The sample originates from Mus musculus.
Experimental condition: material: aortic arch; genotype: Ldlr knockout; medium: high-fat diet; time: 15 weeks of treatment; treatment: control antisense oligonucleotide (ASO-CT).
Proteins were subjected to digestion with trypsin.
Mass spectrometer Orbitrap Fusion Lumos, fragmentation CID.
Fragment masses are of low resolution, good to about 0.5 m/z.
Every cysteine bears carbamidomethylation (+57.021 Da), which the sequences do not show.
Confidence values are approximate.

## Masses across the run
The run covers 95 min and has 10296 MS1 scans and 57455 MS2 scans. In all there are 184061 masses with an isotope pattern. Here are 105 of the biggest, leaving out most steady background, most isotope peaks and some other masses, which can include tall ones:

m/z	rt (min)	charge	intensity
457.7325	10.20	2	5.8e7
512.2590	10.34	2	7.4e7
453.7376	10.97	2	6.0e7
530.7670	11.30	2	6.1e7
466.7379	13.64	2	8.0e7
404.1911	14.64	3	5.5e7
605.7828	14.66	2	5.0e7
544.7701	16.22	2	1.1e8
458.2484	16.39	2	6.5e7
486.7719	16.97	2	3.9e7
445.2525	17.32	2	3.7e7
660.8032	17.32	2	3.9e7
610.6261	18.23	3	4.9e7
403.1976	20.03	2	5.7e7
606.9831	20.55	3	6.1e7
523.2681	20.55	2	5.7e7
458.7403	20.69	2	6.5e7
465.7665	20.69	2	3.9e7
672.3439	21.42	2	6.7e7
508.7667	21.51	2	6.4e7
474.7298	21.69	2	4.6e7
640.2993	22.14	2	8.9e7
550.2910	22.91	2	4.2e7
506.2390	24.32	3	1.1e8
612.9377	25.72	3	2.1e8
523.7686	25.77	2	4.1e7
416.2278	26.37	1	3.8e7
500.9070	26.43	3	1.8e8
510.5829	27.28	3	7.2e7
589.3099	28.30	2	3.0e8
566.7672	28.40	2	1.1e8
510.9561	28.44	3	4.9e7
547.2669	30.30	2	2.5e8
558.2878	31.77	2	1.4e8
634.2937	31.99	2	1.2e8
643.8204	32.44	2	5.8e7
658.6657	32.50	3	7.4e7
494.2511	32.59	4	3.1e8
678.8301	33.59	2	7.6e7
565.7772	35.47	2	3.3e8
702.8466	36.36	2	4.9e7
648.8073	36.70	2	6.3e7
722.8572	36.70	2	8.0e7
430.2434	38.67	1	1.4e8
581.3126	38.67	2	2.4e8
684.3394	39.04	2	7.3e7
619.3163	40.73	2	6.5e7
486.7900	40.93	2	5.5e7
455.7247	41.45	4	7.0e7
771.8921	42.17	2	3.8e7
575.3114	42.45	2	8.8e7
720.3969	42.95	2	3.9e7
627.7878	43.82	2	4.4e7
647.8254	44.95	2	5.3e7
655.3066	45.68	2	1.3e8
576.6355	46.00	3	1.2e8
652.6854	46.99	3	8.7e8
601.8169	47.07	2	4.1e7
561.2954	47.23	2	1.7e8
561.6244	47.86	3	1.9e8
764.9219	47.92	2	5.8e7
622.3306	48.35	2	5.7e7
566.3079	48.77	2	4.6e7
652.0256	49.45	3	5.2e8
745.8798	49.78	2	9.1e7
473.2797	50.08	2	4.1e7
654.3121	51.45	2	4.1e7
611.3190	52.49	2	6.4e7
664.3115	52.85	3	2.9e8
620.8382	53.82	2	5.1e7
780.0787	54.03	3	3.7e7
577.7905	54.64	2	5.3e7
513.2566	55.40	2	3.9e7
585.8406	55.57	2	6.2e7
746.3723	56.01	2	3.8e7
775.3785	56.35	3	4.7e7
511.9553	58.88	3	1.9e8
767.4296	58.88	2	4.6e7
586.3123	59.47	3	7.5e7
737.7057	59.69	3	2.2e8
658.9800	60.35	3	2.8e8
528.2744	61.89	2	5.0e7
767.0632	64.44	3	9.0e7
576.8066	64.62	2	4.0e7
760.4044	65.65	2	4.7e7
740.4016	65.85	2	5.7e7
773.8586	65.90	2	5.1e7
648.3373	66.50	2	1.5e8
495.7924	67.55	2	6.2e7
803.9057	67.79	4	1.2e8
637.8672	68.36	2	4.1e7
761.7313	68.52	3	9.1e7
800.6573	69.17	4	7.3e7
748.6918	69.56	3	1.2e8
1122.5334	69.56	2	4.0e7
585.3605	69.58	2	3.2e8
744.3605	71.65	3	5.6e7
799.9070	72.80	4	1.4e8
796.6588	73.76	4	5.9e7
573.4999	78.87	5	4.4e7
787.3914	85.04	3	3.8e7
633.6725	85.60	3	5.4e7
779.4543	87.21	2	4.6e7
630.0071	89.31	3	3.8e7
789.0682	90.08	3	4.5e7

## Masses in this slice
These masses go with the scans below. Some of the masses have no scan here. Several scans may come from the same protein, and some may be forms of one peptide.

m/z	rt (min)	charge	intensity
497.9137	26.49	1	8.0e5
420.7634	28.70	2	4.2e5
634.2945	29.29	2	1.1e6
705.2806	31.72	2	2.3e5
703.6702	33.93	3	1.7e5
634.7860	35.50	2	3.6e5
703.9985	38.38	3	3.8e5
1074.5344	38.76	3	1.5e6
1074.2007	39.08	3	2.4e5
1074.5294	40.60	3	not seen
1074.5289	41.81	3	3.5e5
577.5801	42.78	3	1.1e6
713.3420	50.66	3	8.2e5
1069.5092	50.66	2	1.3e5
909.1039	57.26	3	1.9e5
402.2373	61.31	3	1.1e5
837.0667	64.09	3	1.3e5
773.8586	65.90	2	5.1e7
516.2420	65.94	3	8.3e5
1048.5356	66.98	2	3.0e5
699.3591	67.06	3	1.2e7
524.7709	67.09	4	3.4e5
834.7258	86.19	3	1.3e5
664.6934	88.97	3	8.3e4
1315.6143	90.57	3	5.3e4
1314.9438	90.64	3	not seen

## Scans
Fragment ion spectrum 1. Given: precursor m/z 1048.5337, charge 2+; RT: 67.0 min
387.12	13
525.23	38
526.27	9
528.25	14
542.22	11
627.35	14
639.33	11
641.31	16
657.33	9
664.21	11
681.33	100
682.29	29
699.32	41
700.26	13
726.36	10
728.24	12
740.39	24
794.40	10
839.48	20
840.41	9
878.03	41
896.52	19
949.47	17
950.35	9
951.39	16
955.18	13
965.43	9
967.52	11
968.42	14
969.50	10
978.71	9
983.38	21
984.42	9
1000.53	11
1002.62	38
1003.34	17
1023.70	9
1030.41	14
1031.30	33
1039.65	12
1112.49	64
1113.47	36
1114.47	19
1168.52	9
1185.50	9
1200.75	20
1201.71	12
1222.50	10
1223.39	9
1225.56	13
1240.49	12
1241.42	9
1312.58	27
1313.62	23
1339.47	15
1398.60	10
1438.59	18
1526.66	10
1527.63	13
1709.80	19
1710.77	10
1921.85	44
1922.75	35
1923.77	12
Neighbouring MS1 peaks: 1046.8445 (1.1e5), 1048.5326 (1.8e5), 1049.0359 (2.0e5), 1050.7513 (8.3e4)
Match: LVEWIVVQ[Deamidated]CGPDVGRPDR (0.60) / another sequence or form (0.40)
Explained peaks: y3 387.12, y4-H2O 525.23, y4-H2O 13C 526.27, b4 528.25, b5 641.31, y6-H2O 681.33, y6 699.32, y6 13C 700.26, y13^2 728.24, b6 740.39, b7 839.48, b7 13C 840.41, y15^2 878.03, b8-NH3 or y9-NH3 951.39, y9 or b8 968.42, prec-H2O^2 1039.65, b10-NH3 1168.52, b10 1185.50, y11-NH3 1240.49, y11-NH3 13C 1241.42, y13-NH3 1438.59, b15 1709.80, b15 13C 1710.77, b17 1921.85, b17 13C 1922.75

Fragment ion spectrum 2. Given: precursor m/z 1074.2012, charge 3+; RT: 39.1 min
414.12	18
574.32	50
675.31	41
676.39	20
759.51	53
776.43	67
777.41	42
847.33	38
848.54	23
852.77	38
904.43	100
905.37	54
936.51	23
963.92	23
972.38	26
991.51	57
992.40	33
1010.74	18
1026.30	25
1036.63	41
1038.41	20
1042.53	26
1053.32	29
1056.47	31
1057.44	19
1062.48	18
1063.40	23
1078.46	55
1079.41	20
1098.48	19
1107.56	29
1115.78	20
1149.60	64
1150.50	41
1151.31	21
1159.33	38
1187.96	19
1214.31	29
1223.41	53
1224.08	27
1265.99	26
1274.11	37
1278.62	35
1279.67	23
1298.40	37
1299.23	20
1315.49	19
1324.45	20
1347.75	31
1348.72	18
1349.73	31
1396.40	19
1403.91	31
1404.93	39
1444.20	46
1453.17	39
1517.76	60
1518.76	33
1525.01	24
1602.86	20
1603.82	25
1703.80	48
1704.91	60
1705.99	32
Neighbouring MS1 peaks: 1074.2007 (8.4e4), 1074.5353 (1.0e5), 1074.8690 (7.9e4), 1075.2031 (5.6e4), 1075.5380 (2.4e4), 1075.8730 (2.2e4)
Match: TAQIIVNNEHPQQETPAAEASSGATTGTVAAR (0.99)
Explained peaks: b4 414.12, y6 574.32, y7 675.31, y7 13C 676.39, y17^2 759.51, y8 776.43, y8 13C 777.41, y9 847.33, y10 904.43, y10 13C 905.37, b17^2 or y28^3 936.51, b18^2 972.38, y11 991.51, y11 13C 992.40, b19^2 1036.63, y12 1078.46, y12 13C 1079.41, b21^2 1115.78, y13 1149.60, y13 13C 1150.50, b22^2 1159.33, b23^2 1187.96, b24-H2O^2 1214.31, b24^2 1223.41, b25^2 1274.11, y14 1278.62, y14 13C 1279.67, y26^2 1298.40, b26^2 1324.45, y27^2 1347.75, y15 1349.73, b29^2 1453.17, y17 1517.76, y17 13C 1518.76, y30^2 1525.01, b14 1602.86, b15 1703.80, b15 13C 1704.91

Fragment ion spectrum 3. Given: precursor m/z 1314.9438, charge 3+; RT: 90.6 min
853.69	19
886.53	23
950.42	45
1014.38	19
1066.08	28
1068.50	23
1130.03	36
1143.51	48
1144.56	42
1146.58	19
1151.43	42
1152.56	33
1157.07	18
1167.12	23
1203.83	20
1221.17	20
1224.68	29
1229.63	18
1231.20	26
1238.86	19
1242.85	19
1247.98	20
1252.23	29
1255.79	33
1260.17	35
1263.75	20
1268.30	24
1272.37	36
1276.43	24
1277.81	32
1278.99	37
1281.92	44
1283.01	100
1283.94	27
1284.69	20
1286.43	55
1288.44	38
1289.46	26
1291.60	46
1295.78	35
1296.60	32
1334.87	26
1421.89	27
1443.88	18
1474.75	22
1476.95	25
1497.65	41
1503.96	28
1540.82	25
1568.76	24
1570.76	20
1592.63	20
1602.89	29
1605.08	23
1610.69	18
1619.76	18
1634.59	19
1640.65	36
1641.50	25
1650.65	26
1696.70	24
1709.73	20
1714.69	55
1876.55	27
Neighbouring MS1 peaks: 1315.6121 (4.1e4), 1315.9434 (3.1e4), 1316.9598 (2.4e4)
Match: EISSVFPDQFIHLGGDEVEFQCWASNPNIQGFM[Oxidation]K (0.90)
Explained peaks: y8 950.42, y29^3 1143.51, y10 1151.43, y10 13C 1152.56, b22^2 1268.30, y22^2 1272.37, b26^2 1497.65, y13 1568.76, b14 1570.76, y27^2 1592.63, b28^2 1602.89, b15-NH3 1610.69, y28^2 1640.65, y14 1696.70

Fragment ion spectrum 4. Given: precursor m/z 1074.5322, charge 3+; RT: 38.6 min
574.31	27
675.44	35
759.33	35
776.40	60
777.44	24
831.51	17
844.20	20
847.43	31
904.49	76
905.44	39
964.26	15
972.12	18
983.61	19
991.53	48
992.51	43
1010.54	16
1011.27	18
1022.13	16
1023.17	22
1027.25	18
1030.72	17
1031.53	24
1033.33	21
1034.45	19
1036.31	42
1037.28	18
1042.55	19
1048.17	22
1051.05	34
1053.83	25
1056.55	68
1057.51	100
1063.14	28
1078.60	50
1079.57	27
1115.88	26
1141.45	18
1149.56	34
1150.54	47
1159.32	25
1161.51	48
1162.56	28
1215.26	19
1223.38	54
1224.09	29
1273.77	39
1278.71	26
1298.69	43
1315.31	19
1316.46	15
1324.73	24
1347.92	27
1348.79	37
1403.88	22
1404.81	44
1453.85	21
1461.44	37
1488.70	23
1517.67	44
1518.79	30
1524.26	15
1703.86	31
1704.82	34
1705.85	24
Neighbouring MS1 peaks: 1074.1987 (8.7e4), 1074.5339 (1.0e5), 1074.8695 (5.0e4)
Match: TAQIIVNN[Deamidated]EHPQQETPAAEASSGATTGTVAAR (0.30) / TAQIIVN[Deamidated]NEHPQQETPAAEASSGATTGTVAAR (0.25) / TAQIIVNNEHPQQ[Deamidated]ETPAAEASSGATTGTVAAR (0.15) / TAQIIVNNEHPQ[Deamidated]QETPAAEASSGATTGTVAAR (0.15)
The peaks do not settle the modification site.
Explained peaks (best match): y6 574.31, y7 675.44, y17^2 759.33, y8 776.40, y8 13C 777.44, y9 847.43, y10 904.49, y10 13C 905.44, y11 991.53, y22^2 1051.05, y12 1078.60, y12 13C 1079.57, b21^2 1115.88, y13 1149.56, b22-H2O^2 1150.54, b24^2 1223.38, y14 1278.71, y26^2 1298.69, b26^2 1324.73, b28^2 1403.88, y28^2 1404.81, y29^2 1461.44, b30^2 1488.70, y17 1517.67, y17 13C 1518.79, b31^2 1524.26

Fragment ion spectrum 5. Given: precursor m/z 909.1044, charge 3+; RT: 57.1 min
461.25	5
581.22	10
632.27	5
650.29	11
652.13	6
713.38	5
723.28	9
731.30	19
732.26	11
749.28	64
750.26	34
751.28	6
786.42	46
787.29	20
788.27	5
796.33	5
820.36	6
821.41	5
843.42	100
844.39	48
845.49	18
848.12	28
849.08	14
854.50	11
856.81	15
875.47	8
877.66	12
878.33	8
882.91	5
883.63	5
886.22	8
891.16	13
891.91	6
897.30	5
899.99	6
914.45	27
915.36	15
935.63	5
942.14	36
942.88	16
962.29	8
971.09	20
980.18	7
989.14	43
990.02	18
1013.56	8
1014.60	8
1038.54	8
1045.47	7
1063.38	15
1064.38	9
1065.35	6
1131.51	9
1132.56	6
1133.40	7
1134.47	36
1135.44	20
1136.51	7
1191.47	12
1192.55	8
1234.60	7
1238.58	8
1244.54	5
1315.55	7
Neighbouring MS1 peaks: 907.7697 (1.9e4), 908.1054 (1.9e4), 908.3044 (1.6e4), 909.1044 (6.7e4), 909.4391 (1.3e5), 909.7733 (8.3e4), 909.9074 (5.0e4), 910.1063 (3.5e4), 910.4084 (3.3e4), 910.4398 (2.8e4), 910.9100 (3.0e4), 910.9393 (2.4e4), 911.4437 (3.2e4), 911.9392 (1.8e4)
Match: SM[Oxidation]ATSGVVPGGGFM[Oxidation]ASATAVAGPEVQTGR (0.90)
Explained peaks: y4 461.25, b7-H2O 632.27, b7 650.29, b8-H2O 731.30, b8-H2O 13C 732.26, b8 749.28, b8 13C 750.26, y7 786.42, y7 13C 787.29, y8 843.42, y8 13C 844.39, b19^2 856.81, y18^2 883.63, y9 914.45, y9 13C 915.36, b21^2 942.14, y21^2 989.14, y10 1013.56, y22^2 1038.54, b27-H2O^2 or y13-H2O 1238.58

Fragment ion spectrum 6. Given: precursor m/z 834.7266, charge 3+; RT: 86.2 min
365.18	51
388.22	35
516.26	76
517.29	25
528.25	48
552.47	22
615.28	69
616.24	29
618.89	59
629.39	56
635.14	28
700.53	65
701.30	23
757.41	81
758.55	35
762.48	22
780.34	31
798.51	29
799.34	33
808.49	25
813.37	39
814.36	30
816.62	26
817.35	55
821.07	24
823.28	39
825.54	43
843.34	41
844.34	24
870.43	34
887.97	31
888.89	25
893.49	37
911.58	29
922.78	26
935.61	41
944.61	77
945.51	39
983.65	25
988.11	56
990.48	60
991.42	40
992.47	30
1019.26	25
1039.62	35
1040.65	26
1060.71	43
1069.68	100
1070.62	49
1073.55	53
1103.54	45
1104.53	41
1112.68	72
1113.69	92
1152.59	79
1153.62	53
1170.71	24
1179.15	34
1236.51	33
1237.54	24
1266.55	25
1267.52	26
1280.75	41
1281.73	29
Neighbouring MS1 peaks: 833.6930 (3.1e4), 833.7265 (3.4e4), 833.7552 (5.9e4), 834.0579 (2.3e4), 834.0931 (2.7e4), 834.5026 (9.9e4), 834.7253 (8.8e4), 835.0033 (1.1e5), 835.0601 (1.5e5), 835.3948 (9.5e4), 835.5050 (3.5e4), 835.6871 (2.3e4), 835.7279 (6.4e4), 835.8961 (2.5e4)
Match: RAEDYPIDLYYLM[Oxidation]DLSYSMK (0.99)
Explained peaks: y3 365.18, y4 528.25, y9^2 552.47, y5 615.28, y5 13C 616.24, b10^2 618.89, b5 635.14, b11^2 700.53, y7 843.34, y7 13C 844.34, b14^2 887.97, b15^2 944.61, b16^2 988.11, y8 990.48, y8 13C 991.42, b17^2 1069.68, b9 or y17^2 1073.55, y9 1103.54, b10 1236.51, b10 13C 1237.54, y10 1266.55

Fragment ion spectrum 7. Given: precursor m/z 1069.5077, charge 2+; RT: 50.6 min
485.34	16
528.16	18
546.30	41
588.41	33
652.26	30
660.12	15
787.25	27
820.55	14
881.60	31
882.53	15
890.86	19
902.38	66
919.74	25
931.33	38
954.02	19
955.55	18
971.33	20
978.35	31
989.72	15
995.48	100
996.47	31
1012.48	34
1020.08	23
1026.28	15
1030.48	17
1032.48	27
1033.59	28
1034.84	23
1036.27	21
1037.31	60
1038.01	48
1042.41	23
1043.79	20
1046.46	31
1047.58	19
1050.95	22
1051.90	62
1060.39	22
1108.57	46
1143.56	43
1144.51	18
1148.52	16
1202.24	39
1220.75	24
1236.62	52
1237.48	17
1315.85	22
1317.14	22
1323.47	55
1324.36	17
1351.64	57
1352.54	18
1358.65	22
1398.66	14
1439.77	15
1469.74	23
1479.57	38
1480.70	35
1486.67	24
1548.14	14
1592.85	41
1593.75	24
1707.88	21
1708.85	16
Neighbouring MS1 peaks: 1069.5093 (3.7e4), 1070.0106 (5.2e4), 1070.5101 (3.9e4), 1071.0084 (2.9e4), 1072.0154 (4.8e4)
Match: PYAVDLQDQINTQTQEM[Oxidation]K (0.90)
Explained peaks: b5 546.30, y5 652.26, y7 881.60, y7 13C 882.53, b8 902.38, y8 995.48, y8 13C 996.47, b9-H2O 1012.48, b9 1030.48, prec-H2O^2 1060.39, y9 1108.57, b10 1143.56, b10 13C 1144.51, y10 1236.62, y10 13C 1237.48, y11 1351.64, y11 13C 1352.54, b12 1358.65, b13-NH3 1469.74, y12 1479.57, y12 13C 1480.70, b13 1486.67, y13 1592.85, y13 13C 1593.75, y14 1707.88, y14 13C 1708.85

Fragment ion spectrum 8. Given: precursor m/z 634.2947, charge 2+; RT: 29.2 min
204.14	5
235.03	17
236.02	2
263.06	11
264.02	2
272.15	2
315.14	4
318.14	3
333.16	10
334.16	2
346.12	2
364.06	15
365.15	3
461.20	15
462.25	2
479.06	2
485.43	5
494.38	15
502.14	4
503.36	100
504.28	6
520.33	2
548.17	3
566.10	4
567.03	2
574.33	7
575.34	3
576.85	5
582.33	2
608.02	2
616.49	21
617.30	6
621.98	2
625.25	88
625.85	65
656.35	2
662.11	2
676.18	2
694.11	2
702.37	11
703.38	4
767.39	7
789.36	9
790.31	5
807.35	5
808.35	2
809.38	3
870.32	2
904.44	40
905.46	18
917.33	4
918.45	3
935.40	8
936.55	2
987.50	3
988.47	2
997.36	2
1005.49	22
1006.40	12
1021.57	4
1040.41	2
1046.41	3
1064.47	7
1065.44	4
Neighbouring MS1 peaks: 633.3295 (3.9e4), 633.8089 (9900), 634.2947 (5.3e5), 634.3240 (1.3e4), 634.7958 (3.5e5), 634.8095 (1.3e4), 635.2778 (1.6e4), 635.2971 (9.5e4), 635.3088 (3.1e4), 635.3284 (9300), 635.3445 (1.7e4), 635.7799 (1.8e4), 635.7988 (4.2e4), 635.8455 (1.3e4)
Match: DFTDSQLQEGK (0.99)
Explained peaks: y2 204.14, a2 235.03, b2 263.06, y3-H2O 315.14, y3 333.16, b3-H2O 346.12, b3 364.06, b3 13C 365.15, y4 or b4-H2O 461.20, b4 479.06, y9-H2O^2 494.38, y9^2 503.36, b5-H2O 548.17, b5 566.10, b5 13C 567.03, y5 574.33, y5 13C 575.34, y10^2 576.85, prec-H2O^2 625.25, b6-H2O 676.18, y6 702.37, y6 13C 703.38, y7 789.36, b7 807.35, b7 13C 808.35, y8 904.44, y8 13C 905.46, b8-H2O 917.33, b8 935.40, b8 13C 936.55, y9-H2O 987.50, y9 1005.49, y9 13C 1006.40, b9-H2O 1046.41, b9 1064.47, b9 13C 1065.44

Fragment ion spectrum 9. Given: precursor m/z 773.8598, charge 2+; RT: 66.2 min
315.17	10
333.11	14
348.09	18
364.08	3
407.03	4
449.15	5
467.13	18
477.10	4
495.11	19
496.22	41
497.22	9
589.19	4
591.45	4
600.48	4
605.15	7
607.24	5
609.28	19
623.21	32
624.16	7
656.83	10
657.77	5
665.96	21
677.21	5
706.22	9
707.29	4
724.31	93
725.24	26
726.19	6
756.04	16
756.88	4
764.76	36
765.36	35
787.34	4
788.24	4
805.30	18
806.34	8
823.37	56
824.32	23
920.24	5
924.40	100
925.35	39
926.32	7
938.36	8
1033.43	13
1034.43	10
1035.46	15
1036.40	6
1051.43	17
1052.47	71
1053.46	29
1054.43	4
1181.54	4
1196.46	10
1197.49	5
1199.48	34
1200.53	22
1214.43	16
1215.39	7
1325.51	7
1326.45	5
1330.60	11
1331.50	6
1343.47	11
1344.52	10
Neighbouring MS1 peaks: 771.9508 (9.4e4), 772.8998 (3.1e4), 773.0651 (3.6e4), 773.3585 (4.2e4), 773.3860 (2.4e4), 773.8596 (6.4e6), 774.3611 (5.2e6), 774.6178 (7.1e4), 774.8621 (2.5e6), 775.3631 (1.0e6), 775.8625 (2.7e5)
Match: TDMFQTVDLYEGK (0.99)
Explained peaks: y3-H2O 315.17, y3 333.11, b3 348.09, a4 467.13, b4-H2O 477.10, b4 495.11, y4 496.22, y4 13C 497.22, y10^2 600.48, b5-H2O 605.15, y5 609.28, b5 623.21, b5 13C 624.16, y11-H2O^2 656.83, y11^2 665.96, b6-H2O 706.22, y6 724.31, y6 13C 725.24, prec-H2O^2 764.76, b7-H2O 805.30, y7 823.37, y7 13C 824.32, b8-H2O 920.24, y8 924.40, y8 13C 925.35, b8 938.36, b9-H2O 1033.43, y9-NH3 1035.46, y9-NH3 13C 1036.40, b9 1051.43, y9 1052.47, y9 13C 1053.46, y10-H2O 1181.54, b10-H2O 1196.46, y10 1199.48, y10 13C 1200.53, b10 1214.43, b10 13C 1215.39, b11-H2O 1325.51, y11 1330.60, y11 13C 1331.50, b11 1343.47, b11 13C 1344.52

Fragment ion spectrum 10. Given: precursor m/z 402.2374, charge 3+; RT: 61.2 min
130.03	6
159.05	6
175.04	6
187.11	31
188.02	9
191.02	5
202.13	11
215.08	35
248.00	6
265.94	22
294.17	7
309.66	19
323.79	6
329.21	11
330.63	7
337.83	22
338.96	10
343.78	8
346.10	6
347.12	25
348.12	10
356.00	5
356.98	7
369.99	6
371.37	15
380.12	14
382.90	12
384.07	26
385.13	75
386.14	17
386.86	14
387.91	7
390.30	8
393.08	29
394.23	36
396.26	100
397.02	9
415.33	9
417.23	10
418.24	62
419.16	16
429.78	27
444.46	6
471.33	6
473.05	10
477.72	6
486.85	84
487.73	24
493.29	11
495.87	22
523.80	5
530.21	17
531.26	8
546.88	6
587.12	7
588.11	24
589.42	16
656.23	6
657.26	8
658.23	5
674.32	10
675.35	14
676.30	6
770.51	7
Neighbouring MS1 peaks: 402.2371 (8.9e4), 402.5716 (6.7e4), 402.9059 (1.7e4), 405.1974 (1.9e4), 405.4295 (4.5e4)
Match: TLMALGSLAVTK (0.99)
Explained peaks: y1-NH3 130.03, a2 187.11, b2 215.08, y2 248.00, b6^2 294.17, y6^2 309.66, b7^2 337.83, b3 346.10, y3 347.12, b8-H2O^2 385.13, b8^2 394.23, prec-H2O^3 396.26, b4 417.23, y4 418.24, y4 13C 419.16, b9^2 429.78, y10-H2O^2 486.85, y10^2 495.87, b5 530.21, y5 531.26, b7 674.32, y7 675.35, y7 13C 676.30

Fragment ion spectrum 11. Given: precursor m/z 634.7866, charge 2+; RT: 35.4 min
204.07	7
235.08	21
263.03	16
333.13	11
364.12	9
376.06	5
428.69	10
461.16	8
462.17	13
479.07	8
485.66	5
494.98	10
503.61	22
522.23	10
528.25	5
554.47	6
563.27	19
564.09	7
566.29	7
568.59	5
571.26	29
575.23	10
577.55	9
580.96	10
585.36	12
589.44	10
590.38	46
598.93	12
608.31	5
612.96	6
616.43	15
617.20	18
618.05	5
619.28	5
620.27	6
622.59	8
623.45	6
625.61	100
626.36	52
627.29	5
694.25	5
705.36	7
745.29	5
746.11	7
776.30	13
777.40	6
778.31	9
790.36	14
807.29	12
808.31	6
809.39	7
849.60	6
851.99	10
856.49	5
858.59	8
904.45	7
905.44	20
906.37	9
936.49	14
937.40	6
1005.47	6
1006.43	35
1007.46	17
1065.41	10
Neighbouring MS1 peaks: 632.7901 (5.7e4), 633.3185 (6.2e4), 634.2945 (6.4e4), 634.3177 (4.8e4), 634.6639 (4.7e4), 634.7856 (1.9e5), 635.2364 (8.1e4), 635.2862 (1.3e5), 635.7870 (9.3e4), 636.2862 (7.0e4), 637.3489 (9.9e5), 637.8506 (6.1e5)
Compared with scan 8, the neutral mass is about 0.98 Da heavier. Recurring here: that scan's b2, b3, b4, b5, b7, y2, y3 and y9^2.
Match: DFTDSQLQ[Deamidated]EGK (0.98)
Explained peaks: y2 204.07, a2 235.08, b2 263.03, y3 333.13, b3 364.12, b4-H2O 461.16, y4 462.17, b4 479.07, y9^2 503.61, b5 566.29, y5 575.23, prec-H2O^2 625.61, b6 694.25, y7 790.36, b7 807.29, b7 13C 808.31, y8 905.44, y8 13C 906.37, b8 936.49, b8 13C 937.40, y9 1006.43, y9 13C 1007.46, b9 1065.41

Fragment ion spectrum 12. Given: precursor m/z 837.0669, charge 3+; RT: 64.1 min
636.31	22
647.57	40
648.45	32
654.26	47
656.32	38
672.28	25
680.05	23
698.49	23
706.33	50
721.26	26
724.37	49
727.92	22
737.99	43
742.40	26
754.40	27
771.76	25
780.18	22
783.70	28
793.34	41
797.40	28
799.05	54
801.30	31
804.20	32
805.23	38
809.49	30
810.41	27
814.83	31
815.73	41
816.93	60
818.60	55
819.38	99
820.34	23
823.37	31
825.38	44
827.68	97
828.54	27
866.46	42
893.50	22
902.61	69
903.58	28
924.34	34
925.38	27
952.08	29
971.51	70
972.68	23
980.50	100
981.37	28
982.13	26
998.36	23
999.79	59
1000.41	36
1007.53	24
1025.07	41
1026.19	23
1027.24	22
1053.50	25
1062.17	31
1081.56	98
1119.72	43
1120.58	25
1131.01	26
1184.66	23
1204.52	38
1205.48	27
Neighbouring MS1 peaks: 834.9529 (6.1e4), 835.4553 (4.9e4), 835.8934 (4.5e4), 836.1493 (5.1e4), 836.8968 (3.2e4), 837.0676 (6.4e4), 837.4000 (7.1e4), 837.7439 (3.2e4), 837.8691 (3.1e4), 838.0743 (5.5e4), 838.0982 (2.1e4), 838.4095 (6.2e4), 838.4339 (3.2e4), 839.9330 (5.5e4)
Against scan 9, the neutral mass is about 962.47 Da heavier. Shared peaks include scan 9's y6, y7 and y8.
Match: AAEDYGVIKTDM[Oxidation]FQTVDLYEGK (0.90)
Explained peaks: y17^3 654.26, b7 706.33, y6 724.37, b14^2 793.34, b8 819.38, b8 13C 820.34, y7 823.37, b16^2 or y15-H2O^2 893.50, y15^2 902.61, y8 924.34, y16^2 952.08, y17^2 980.50, b18^2 1007.53, y18^2 1062.17, y19^2 1119.72

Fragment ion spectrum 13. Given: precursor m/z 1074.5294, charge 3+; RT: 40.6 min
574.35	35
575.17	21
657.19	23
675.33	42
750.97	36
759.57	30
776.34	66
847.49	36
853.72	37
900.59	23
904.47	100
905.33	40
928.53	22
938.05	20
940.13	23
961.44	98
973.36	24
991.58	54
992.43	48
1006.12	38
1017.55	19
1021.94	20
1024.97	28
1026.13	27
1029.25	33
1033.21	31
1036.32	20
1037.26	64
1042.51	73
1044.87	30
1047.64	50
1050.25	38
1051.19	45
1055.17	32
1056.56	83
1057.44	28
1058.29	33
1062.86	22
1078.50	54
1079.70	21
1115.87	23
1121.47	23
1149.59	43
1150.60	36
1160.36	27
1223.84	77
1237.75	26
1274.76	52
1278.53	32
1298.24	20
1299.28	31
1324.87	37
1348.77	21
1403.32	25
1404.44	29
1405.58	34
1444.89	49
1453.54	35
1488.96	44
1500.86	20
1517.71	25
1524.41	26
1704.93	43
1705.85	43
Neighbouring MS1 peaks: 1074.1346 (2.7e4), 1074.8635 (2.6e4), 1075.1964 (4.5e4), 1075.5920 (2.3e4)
Match: TAQ[Deamidated]IIVNNEHPQQETPAAEASSGATTGTVAAR (0.35) / TAQIIVNN[Deamidated]EHPQQETPAAEASSGATTGTVAAR (0.30) / TAQIIVN[Deamidated]NEHPQQETPAAEASSGATTGTVAAR (0.25)
The peaks do not settle the modification site.
Explained peaks (best match): y6 574.35, y7 675.33, y17^2 759.57, y8 776.34, y9 847.49, y10 904.47, y10 13C 905.33, y11 991.58, y30^3 1017.55, b19^2 1037.26, y22^2 1051.19, y12 1078.50, b21^2 1115.87, b10 1121.47, y13 1149.59, y13 13C 1150.60, b24^2 1223.84, y14 1278.53, y26^2 1298.24, b26^2 1324.87, y28^2 1404.44, b29^2 1453.54, b30^2 1488.96, y17 1517.71, b31^2 1524.41, b15 1704.93, b15 13C 1705.85

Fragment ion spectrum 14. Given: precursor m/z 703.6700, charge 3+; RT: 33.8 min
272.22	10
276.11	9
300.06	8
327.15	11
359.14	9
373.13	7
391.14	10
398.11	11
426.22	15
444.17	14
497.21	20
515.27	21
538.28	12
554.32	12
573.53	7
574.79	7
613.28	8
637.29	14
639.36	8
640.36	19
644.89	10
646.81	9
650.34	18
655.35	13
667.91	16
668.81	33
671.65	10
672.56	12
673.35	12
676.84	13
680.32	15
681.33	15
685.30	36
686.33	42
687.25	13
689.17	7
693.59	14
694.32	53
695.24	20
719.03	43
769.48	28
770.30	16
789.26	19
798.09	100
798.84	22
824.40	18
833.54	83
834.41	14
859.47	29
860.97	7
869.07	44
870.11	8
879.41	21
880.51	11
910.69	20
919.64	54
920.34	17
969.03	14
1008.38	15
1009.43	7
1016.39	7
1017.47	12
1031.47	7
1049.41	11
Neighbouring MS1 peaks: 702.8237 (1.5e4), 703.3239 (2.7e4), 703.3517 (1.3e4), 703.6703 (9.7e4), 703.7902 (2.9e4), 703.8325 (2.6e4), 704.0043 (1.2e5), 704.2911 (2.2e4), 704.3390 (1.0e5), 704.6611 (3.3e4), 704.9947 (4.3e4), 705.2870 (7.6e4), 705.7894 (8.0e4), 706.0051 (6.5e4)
Match: TAVTAAGTPCQGWAAQEPHR (0.90)
Explained peaks: b3 272.22, b4 373.13, y3-H2O 391.14, b5-H2O 426.22, b5 444.17, b6-H2O 497.21, b6 515.27, y4 538.28, b7-H2O 554.32, y17^3 613.28, b8-H2O 655.35, y12^2 719.03, y13^2 769.48, y14^2 798.09, y15^2 833.54, y16^2 869.07, y17^2 919.64, y18^2 969.03

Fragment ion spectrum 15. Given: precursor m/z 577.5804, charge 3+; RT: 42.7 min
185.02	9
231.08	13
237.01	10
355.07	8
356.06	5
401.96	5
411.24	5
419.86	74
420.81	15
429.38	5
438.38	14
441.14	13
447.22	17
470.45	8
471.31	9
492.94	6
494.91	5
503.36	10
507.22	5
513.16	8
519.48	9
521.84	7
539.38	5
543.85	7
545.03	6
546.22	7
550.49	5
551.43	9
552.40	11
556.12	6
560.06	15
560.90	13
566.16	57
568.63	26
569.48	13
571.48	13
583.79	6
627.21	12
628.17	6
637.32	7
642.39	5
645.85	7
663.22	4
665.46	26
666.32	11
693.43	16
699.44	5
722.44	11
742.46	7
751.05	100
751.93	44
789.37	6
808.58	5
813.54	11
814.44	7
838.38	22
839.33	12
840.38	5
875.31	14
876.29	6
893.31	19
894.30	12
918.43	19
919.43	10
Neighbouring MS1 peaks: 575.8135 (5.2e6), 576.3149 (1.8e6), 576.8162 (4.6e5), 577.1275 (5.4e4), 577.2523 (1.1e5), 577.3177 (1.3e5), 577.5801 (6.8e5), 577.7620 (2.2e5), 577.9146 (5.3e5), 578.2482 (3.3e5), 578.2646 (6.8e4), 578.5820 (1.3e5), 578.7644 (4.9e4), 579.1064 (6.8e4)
Match: N[Deamidated]DGNYRGDPNWFM[Oxidation]K (0.90) / NDGN[Deamidated]YRGDPNWFM[Oxidation]K (0.10)
The peaks do not settle the modification site.
Explained peaks (best match): b2 231.08, b4 401.96, y6^2 419.86, y3 441.14, b8^2 447.22, y9^2 583.79, y4 627.21, y4 13C 628.17, b11^2 645.85, y10^2 665.46, y11^2 722.44, y12^2 751.05, y6 838.38, y6 13C 839.33, b8-H2O 875.31, b8 893.31, b8 13C 894.30

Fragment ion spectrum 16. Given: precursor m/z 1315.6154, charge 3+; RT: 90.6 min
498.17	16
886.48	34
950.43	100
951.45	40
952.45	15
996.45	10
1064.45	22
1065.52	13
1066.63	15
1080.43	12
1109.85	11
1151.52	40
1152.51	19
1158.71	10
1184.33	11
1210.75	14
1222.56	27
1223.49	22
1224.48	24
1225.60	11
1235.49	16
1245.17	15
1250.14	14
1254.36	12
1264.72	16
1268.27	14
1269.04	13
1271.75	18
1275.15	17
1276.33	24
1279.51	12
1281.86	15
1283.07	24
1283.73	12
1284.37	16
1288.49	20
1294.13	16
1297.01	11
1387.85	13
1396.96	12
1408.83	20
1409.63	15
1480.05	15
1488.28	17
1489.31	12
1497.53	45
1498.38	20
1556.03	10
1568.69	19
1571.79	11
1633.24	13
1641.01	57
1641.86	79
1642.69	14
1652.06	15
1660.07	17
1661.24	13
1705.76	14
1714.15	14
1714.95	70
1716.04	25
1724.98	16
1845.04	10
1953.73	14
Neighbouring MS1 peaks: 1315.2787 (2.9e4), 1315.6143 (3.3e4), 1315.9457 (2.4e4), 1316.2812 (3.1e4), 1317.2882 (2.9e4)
Match: EISSVFPDQFIHLGGDEVEFQCWASNPNIQGFM[Oxidation]K via the M+2 peak (0.70) / EISSVFPDQFIHLGGDEVEFQCWASNP[Oxidation]NIQGFMK via the M+2 peak (0.10) / EISSVFPDQ[Deamidated]FIHLGGDEVEFQCWASNPNIQGFM[Oxidation]K via the M+1 peak (0.05) / another sequence or form (0.15)
Explained peaks (best match): y4 498.17, y8 950.43, y8 13C 951.45, y9 1064.45, y9 13C 1065.52, y10 1151.52, y10 13C 1152.51, y19^2 1158.71, y11 1222.56, y11 13C 1223.49, b22^2 1268.27, b24^2 or y24^2 1396.96, b26-H2O^2 1488.28, b26^2 1497.53, y13 1568.69, y28^2 1641.01, y29^2 or b30-H2O^2 1714.15

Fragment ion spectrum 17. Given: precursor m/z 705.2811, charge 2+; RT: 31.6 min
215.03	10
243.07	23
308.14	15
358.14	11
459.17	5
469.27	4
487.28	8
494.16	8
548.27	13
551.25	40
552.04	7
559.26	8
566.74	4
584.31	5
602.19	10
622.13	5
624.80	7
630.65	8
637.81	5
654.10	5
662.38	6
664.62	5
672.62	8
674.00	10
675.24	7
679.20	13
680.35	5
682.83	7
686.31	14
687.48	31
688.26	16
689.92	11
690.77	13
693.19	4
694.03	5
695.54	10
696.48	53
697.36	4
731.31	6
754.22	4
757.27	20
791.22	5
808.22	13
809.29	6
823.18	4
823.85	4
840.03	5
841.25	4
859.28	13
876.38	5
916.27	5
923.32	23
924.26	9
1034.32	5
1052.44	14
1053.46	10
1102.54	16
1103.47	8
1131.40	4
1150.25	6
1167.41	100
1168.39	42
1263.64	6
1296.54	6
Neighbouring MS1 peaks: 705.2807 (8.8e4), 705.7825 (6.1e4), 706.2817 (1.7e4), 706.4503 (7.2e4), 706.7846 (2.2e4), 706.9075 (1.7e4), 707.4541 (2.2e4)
Match: unassigned

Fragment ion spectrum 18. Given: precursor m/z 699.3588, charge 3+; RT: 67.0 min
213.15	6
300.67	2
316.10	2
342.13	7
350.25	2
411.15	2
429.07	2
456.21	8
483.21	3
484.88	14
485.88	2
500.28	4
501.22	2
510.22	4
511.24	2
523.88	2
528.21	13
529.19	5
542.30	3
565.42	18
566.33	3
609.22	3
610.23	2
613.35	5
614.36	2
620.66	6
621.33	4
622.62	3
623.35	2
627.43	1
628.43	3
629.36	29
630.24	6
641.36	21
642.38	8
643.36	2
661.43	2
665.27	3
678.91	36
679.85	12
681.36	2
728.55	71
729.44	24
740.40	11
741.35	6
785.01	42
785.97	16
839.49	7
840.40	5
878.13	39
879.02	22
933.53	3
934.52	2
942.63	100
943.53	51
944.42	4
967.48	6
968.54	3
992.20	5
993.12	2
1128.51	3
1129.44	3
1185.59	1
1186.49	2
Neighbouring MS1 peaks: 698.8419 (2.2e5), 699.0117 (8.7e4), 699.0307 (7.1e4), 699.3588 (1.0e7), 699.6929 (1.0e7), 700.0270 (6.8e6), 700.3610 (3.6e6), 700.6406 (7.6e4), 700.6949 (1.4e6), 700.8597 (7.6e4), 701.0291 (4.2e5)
Match: LVEWIVVQ[Deamidated]CGPDVGRPDR (0.90)
Explained peaks: b2 213.15, y5^2 300.67, b3 342.13, y8^2 456.21, y9^2 484.88, a4 500.28, b4-H2O 510.22, b4-H2O 13C 511.24, b4 528.21, b4 13C 529.19, a5 613.35, b5-H2O 623.35, y11^2 629.36, b5 641.36, b5 13C 642.38, y12^2 678.91, y13^2 728.55, b6 740.40, b6 13C 741.35, y14^2 785.01, b7 839.49, b7 13C 840.40, y15^2 878.13, y16^2 942.63, y17^2 992.20, b10 1185.59

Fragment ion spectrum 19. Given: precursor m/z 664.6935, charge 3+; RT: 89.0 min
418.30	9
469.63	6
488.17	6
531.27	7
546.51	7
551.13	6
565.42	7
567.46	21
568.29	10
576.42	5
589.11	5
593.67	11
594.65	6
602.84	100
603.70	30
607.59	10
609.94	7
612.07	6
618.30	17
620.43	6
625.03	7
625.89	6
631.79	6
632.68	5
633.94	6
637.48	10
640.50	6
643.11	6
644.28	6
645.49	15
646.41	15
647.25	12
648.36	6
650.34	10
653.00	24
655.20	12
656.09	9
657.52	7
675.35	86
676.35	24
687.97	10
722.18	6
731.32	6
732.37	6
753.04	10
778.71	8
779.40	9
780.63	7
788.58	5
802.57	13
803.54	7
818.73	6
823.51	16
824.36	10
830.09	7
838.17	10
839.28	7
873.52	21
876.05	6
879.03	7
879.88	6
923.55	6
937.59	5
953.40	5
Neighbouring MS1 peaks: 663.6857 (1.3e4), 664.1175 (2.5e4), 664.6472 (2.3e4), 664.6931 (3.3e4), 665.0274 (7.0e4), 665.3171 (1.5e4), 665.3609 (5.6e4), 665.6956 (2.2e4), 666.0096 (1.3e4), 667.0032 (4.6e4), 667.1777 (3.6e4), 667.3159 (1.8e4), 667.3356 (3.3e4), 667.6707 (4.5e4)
Compared with scan 10, the neutral mass is about 787.37 Da heavier. Shared peaks include that scan's y4, y5 and y7. Moved by the same mass, divided by the ion's charge: scan 10's b6^2 to 687.97 (b13^2 here), b9^2 to 823.51 (b16^2 here).
Match: DMAAVQRTLM[Oxidation]ALGSLAVTK (0.99)
Explained peaks: y4 418.30, b5 488.17, y5 531.27, b10^2 567.46, b11^2 602.84, y6 618.30, b12-H2O^2 650.34, y7 675.35, y7 13C 676.35, b13^2 687.97, y14^2 753.04, y15^2 802.57, b16^2 823.51, y16^2 838.17, y17^2 or b8 873.52

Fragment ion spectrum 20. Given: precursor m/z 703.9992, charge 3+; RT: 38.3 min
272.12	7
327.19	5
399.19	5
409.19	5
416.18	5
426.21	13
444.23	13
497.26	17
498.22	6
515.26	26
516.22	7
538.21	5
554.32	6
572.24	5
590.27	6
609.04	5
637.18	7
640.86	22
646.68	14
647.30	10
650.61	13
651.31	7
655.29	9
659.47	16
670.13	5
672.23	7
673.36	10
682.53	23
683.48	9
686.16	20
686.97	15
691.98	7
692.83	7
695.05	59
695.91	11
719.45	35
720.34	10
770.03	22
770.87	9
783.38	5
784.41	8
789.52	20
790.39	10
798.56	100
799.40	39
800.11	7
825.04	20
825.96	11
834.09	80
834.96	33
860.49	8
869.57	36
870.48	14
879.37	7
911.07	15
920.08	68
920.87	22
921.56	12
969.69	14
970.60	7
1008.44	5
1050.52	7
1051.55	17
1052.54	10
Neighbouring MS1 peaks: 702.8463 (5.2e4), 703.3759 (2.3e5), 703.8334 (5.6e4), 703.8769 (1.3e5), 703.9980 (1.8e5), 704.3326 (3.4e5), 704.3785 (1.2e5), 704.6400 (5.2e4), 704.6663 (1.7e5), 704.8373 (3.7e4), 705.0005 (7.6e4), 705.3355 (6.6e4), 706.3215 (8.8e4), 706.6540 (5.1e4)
Compared with scan 14, the neutral mass is about 0.99 Da heavier. Shared peaks include scan 14's b3, b5, b6, y4, y12^2, y14^2 and y17^2.
Match: TAVTAAGTPCQGWAAQ[Deamidated]EPHR (0.65) / TAVTAAGTPCQ[Deamidated]GWAAQEPHR (0.20) / another sequence or form (0.15)
The peaks do not settle the modification site.
Explained peaks (best match): b3 272.12, y3 409.19, b5-H2O 426.21, b5 444.23, b6-H2O 497.26, b6-H2O 13C 498.22, b6 515.26, b6 13C 516.22, y4 538.21, b7-H2O 554.32, b7 572.24, b13^2 651.31, b8-H2O 655.29, b8 673.36, y12^2 719.45, y13^2 770.03, y14-H2O^2 789.52, y14^2 798.56, y15-H2O^2 825.04, y15^2 834.09, y16-H2O^2 860.49, y16^2 869.57, y17-H2O^2 911.07, y17^2 920.08, y18^2 969.69

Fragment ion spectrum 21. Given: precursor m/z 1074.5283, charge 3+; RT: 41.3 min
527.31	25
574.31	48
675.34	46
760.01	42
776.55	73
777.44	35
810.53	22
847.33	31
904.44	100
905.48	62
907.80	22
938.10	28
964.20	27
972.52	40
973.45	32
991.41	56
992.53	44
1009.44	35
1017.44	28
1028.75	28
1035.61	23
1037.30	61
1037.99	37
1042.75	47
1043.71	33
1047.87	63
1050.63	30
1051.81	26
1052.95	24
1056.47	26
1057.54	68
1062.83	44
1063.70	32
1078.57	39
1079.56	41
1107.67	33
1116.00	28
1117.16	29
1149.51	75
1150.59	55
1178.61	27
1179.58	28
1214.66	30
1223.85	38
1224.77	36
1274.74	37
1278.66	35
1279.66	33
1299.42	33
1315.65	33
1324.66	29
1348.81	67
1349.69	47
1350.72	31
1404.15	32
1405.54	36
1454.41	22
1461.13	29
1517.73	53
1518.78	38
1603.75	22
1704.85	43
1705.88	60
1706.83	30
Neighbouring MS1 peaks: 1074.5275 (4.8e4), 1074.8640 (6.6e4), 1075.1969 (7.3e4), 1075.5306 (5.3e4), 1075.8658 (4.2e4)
Match: TAQIIVNN[Deamidated]EHPQQETPAAEASSGATTGTVAAR (0.25) / TAQIIVN[Deamidated]NEHPQQETPAAEASSGATTGTVAAR (0.25) / TAQIIVNNEHPQ[Deamidated]QETPAAEASSGATTGTVAAR (0.20) / TAQIIVNNEHPQQ[Deamidated]ETPAAEASSGATTGTVAAR (0.15)
The peaks do not settle the modification site.
Explained peaks (best match): b5 527.31, y6 574.31, y7 675.34, y8 776.55, y8 13C 777.44, y9 847.33, y10 904.44, y10 13C 905.48, b18^2 972.52, y11 991.41, y11 13C 992.53, y30^3 1017.44, b19^2 1037.30, y12 1078.57, b21^2 1116.00, y13 1149.51, y13 13C 1150.59, b24^2 1223.85, y14 1278.66, y14 13C 1279.66, b26^2 1324.66, y15 1349.69, y15 13C 1350.72, b28^2 1404.15, y29^2 1461.13, y17 1517.73, y17 13C 1518.78, b14 1603.75, b15 1704.85

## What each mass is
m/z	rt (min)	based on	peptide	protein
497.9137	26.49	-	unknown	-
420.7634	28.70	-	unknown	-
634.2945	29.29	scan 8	DFTDSQLQEGK	Tagln
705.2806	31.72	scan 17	unknown	-
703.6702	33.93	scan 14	TAVTAAGTPCQGWAAQEPHR	Plg
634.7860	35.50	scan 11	DFTDSQLQ[Deamidated]EGK	Tagln
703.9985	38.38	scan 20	TAVTAAGTPCQGWAAQ[Deamidated]EPHR (site uncertain)	Plg
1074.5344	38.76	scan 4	TAQIIVNN[Deamidated]EHPQQETPAAEASSGATTGTVAAR (site uncertain)	Efemp1
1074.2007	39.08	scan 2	TAQIIVNNEHPQQETPAAEASSGATTGTVAAR	Efemp1
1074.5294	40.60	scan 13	TAQ[Deamidated]IIVNNEHPQQETPAAEASSGATTGTVAAR (site uncertain)	Efemp1
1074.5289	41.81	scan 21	TAQIIVNN[Deamidated]EHPQQETPAAEASSGATTGTVAAR (site uncertain)	Efemp1
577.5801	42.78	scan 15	N[Deamidated]DGNYRGDPNWFM[Oxidation]K (site uncertain)	Tagln
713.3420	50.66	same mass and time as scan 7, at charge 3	PYAVDLQDQINTQTQEM[Oxidation]K	Apoa4
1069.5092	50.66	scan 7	PYAVDLQDQINTQTQEM[Oxidation]K	Apoa4
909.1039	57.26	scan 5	SM[Oxidation]ATSGVVPGGGFM[Oxidation]ASATAVAGPEVQTGR	Efemp1
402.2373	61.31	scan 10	TLMALGSLAVTK	Tagln
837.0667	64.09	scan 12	AAEDYGVIKTDM[Oxidation]FQTVDLYEGK	Tagln
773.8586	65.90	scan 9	TDMFQTVDLYEGK	Tagln
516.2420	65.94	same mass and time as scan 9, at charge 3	TDMFQTVDLYEGK	Tagln
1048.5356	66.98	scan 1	LVEWIVVQ[Deamidated]CGPDVGRPDR (uncertain)	Tagln, if the peptide is right
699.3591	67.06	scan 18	LVEWIVVQ[Deamidated]CGPDVGRPDR	Tagln
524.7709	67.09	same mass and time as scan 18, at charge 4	LVEWIVVQ[Deamidated]CGPDVGRPDR	Tagln
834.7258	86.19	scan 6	RAEDYPIDLYYLM[Oxidation]DLSYSMK	Itgb1
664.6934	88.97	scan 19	DMAAVQRTLM[Oxidation]ALGSLAVTK	Tagln
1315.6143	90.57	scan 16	EISSVFPDQFIHLGGDEVEFQCWASNPNIQGFM[Oxidation]K via the M+2 peak (modification uncertain)	Hexb
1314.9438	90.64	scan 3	EISSVFPDQFIHLGGDEVEFQCWASNPNIQGFM[Oxidation]K	Hexb

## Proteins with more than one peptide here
- Scans 2, 4, 5, 13 and 21: 2 peptides of EGF-containing fibulin-like extracellular matrix protein 1 (Efemp1, Q8BPB5). These scans cover residues 74-134 of its 493 residues.
- Scans 8, 9, 10, 11, 12, 15, 18 and 19: 7 peptides of Transgelin (Tagln, P37804). These scans cover residues 30-47, 100-154 and 162-172 of its 201 residues. Scan 1 may belong here too.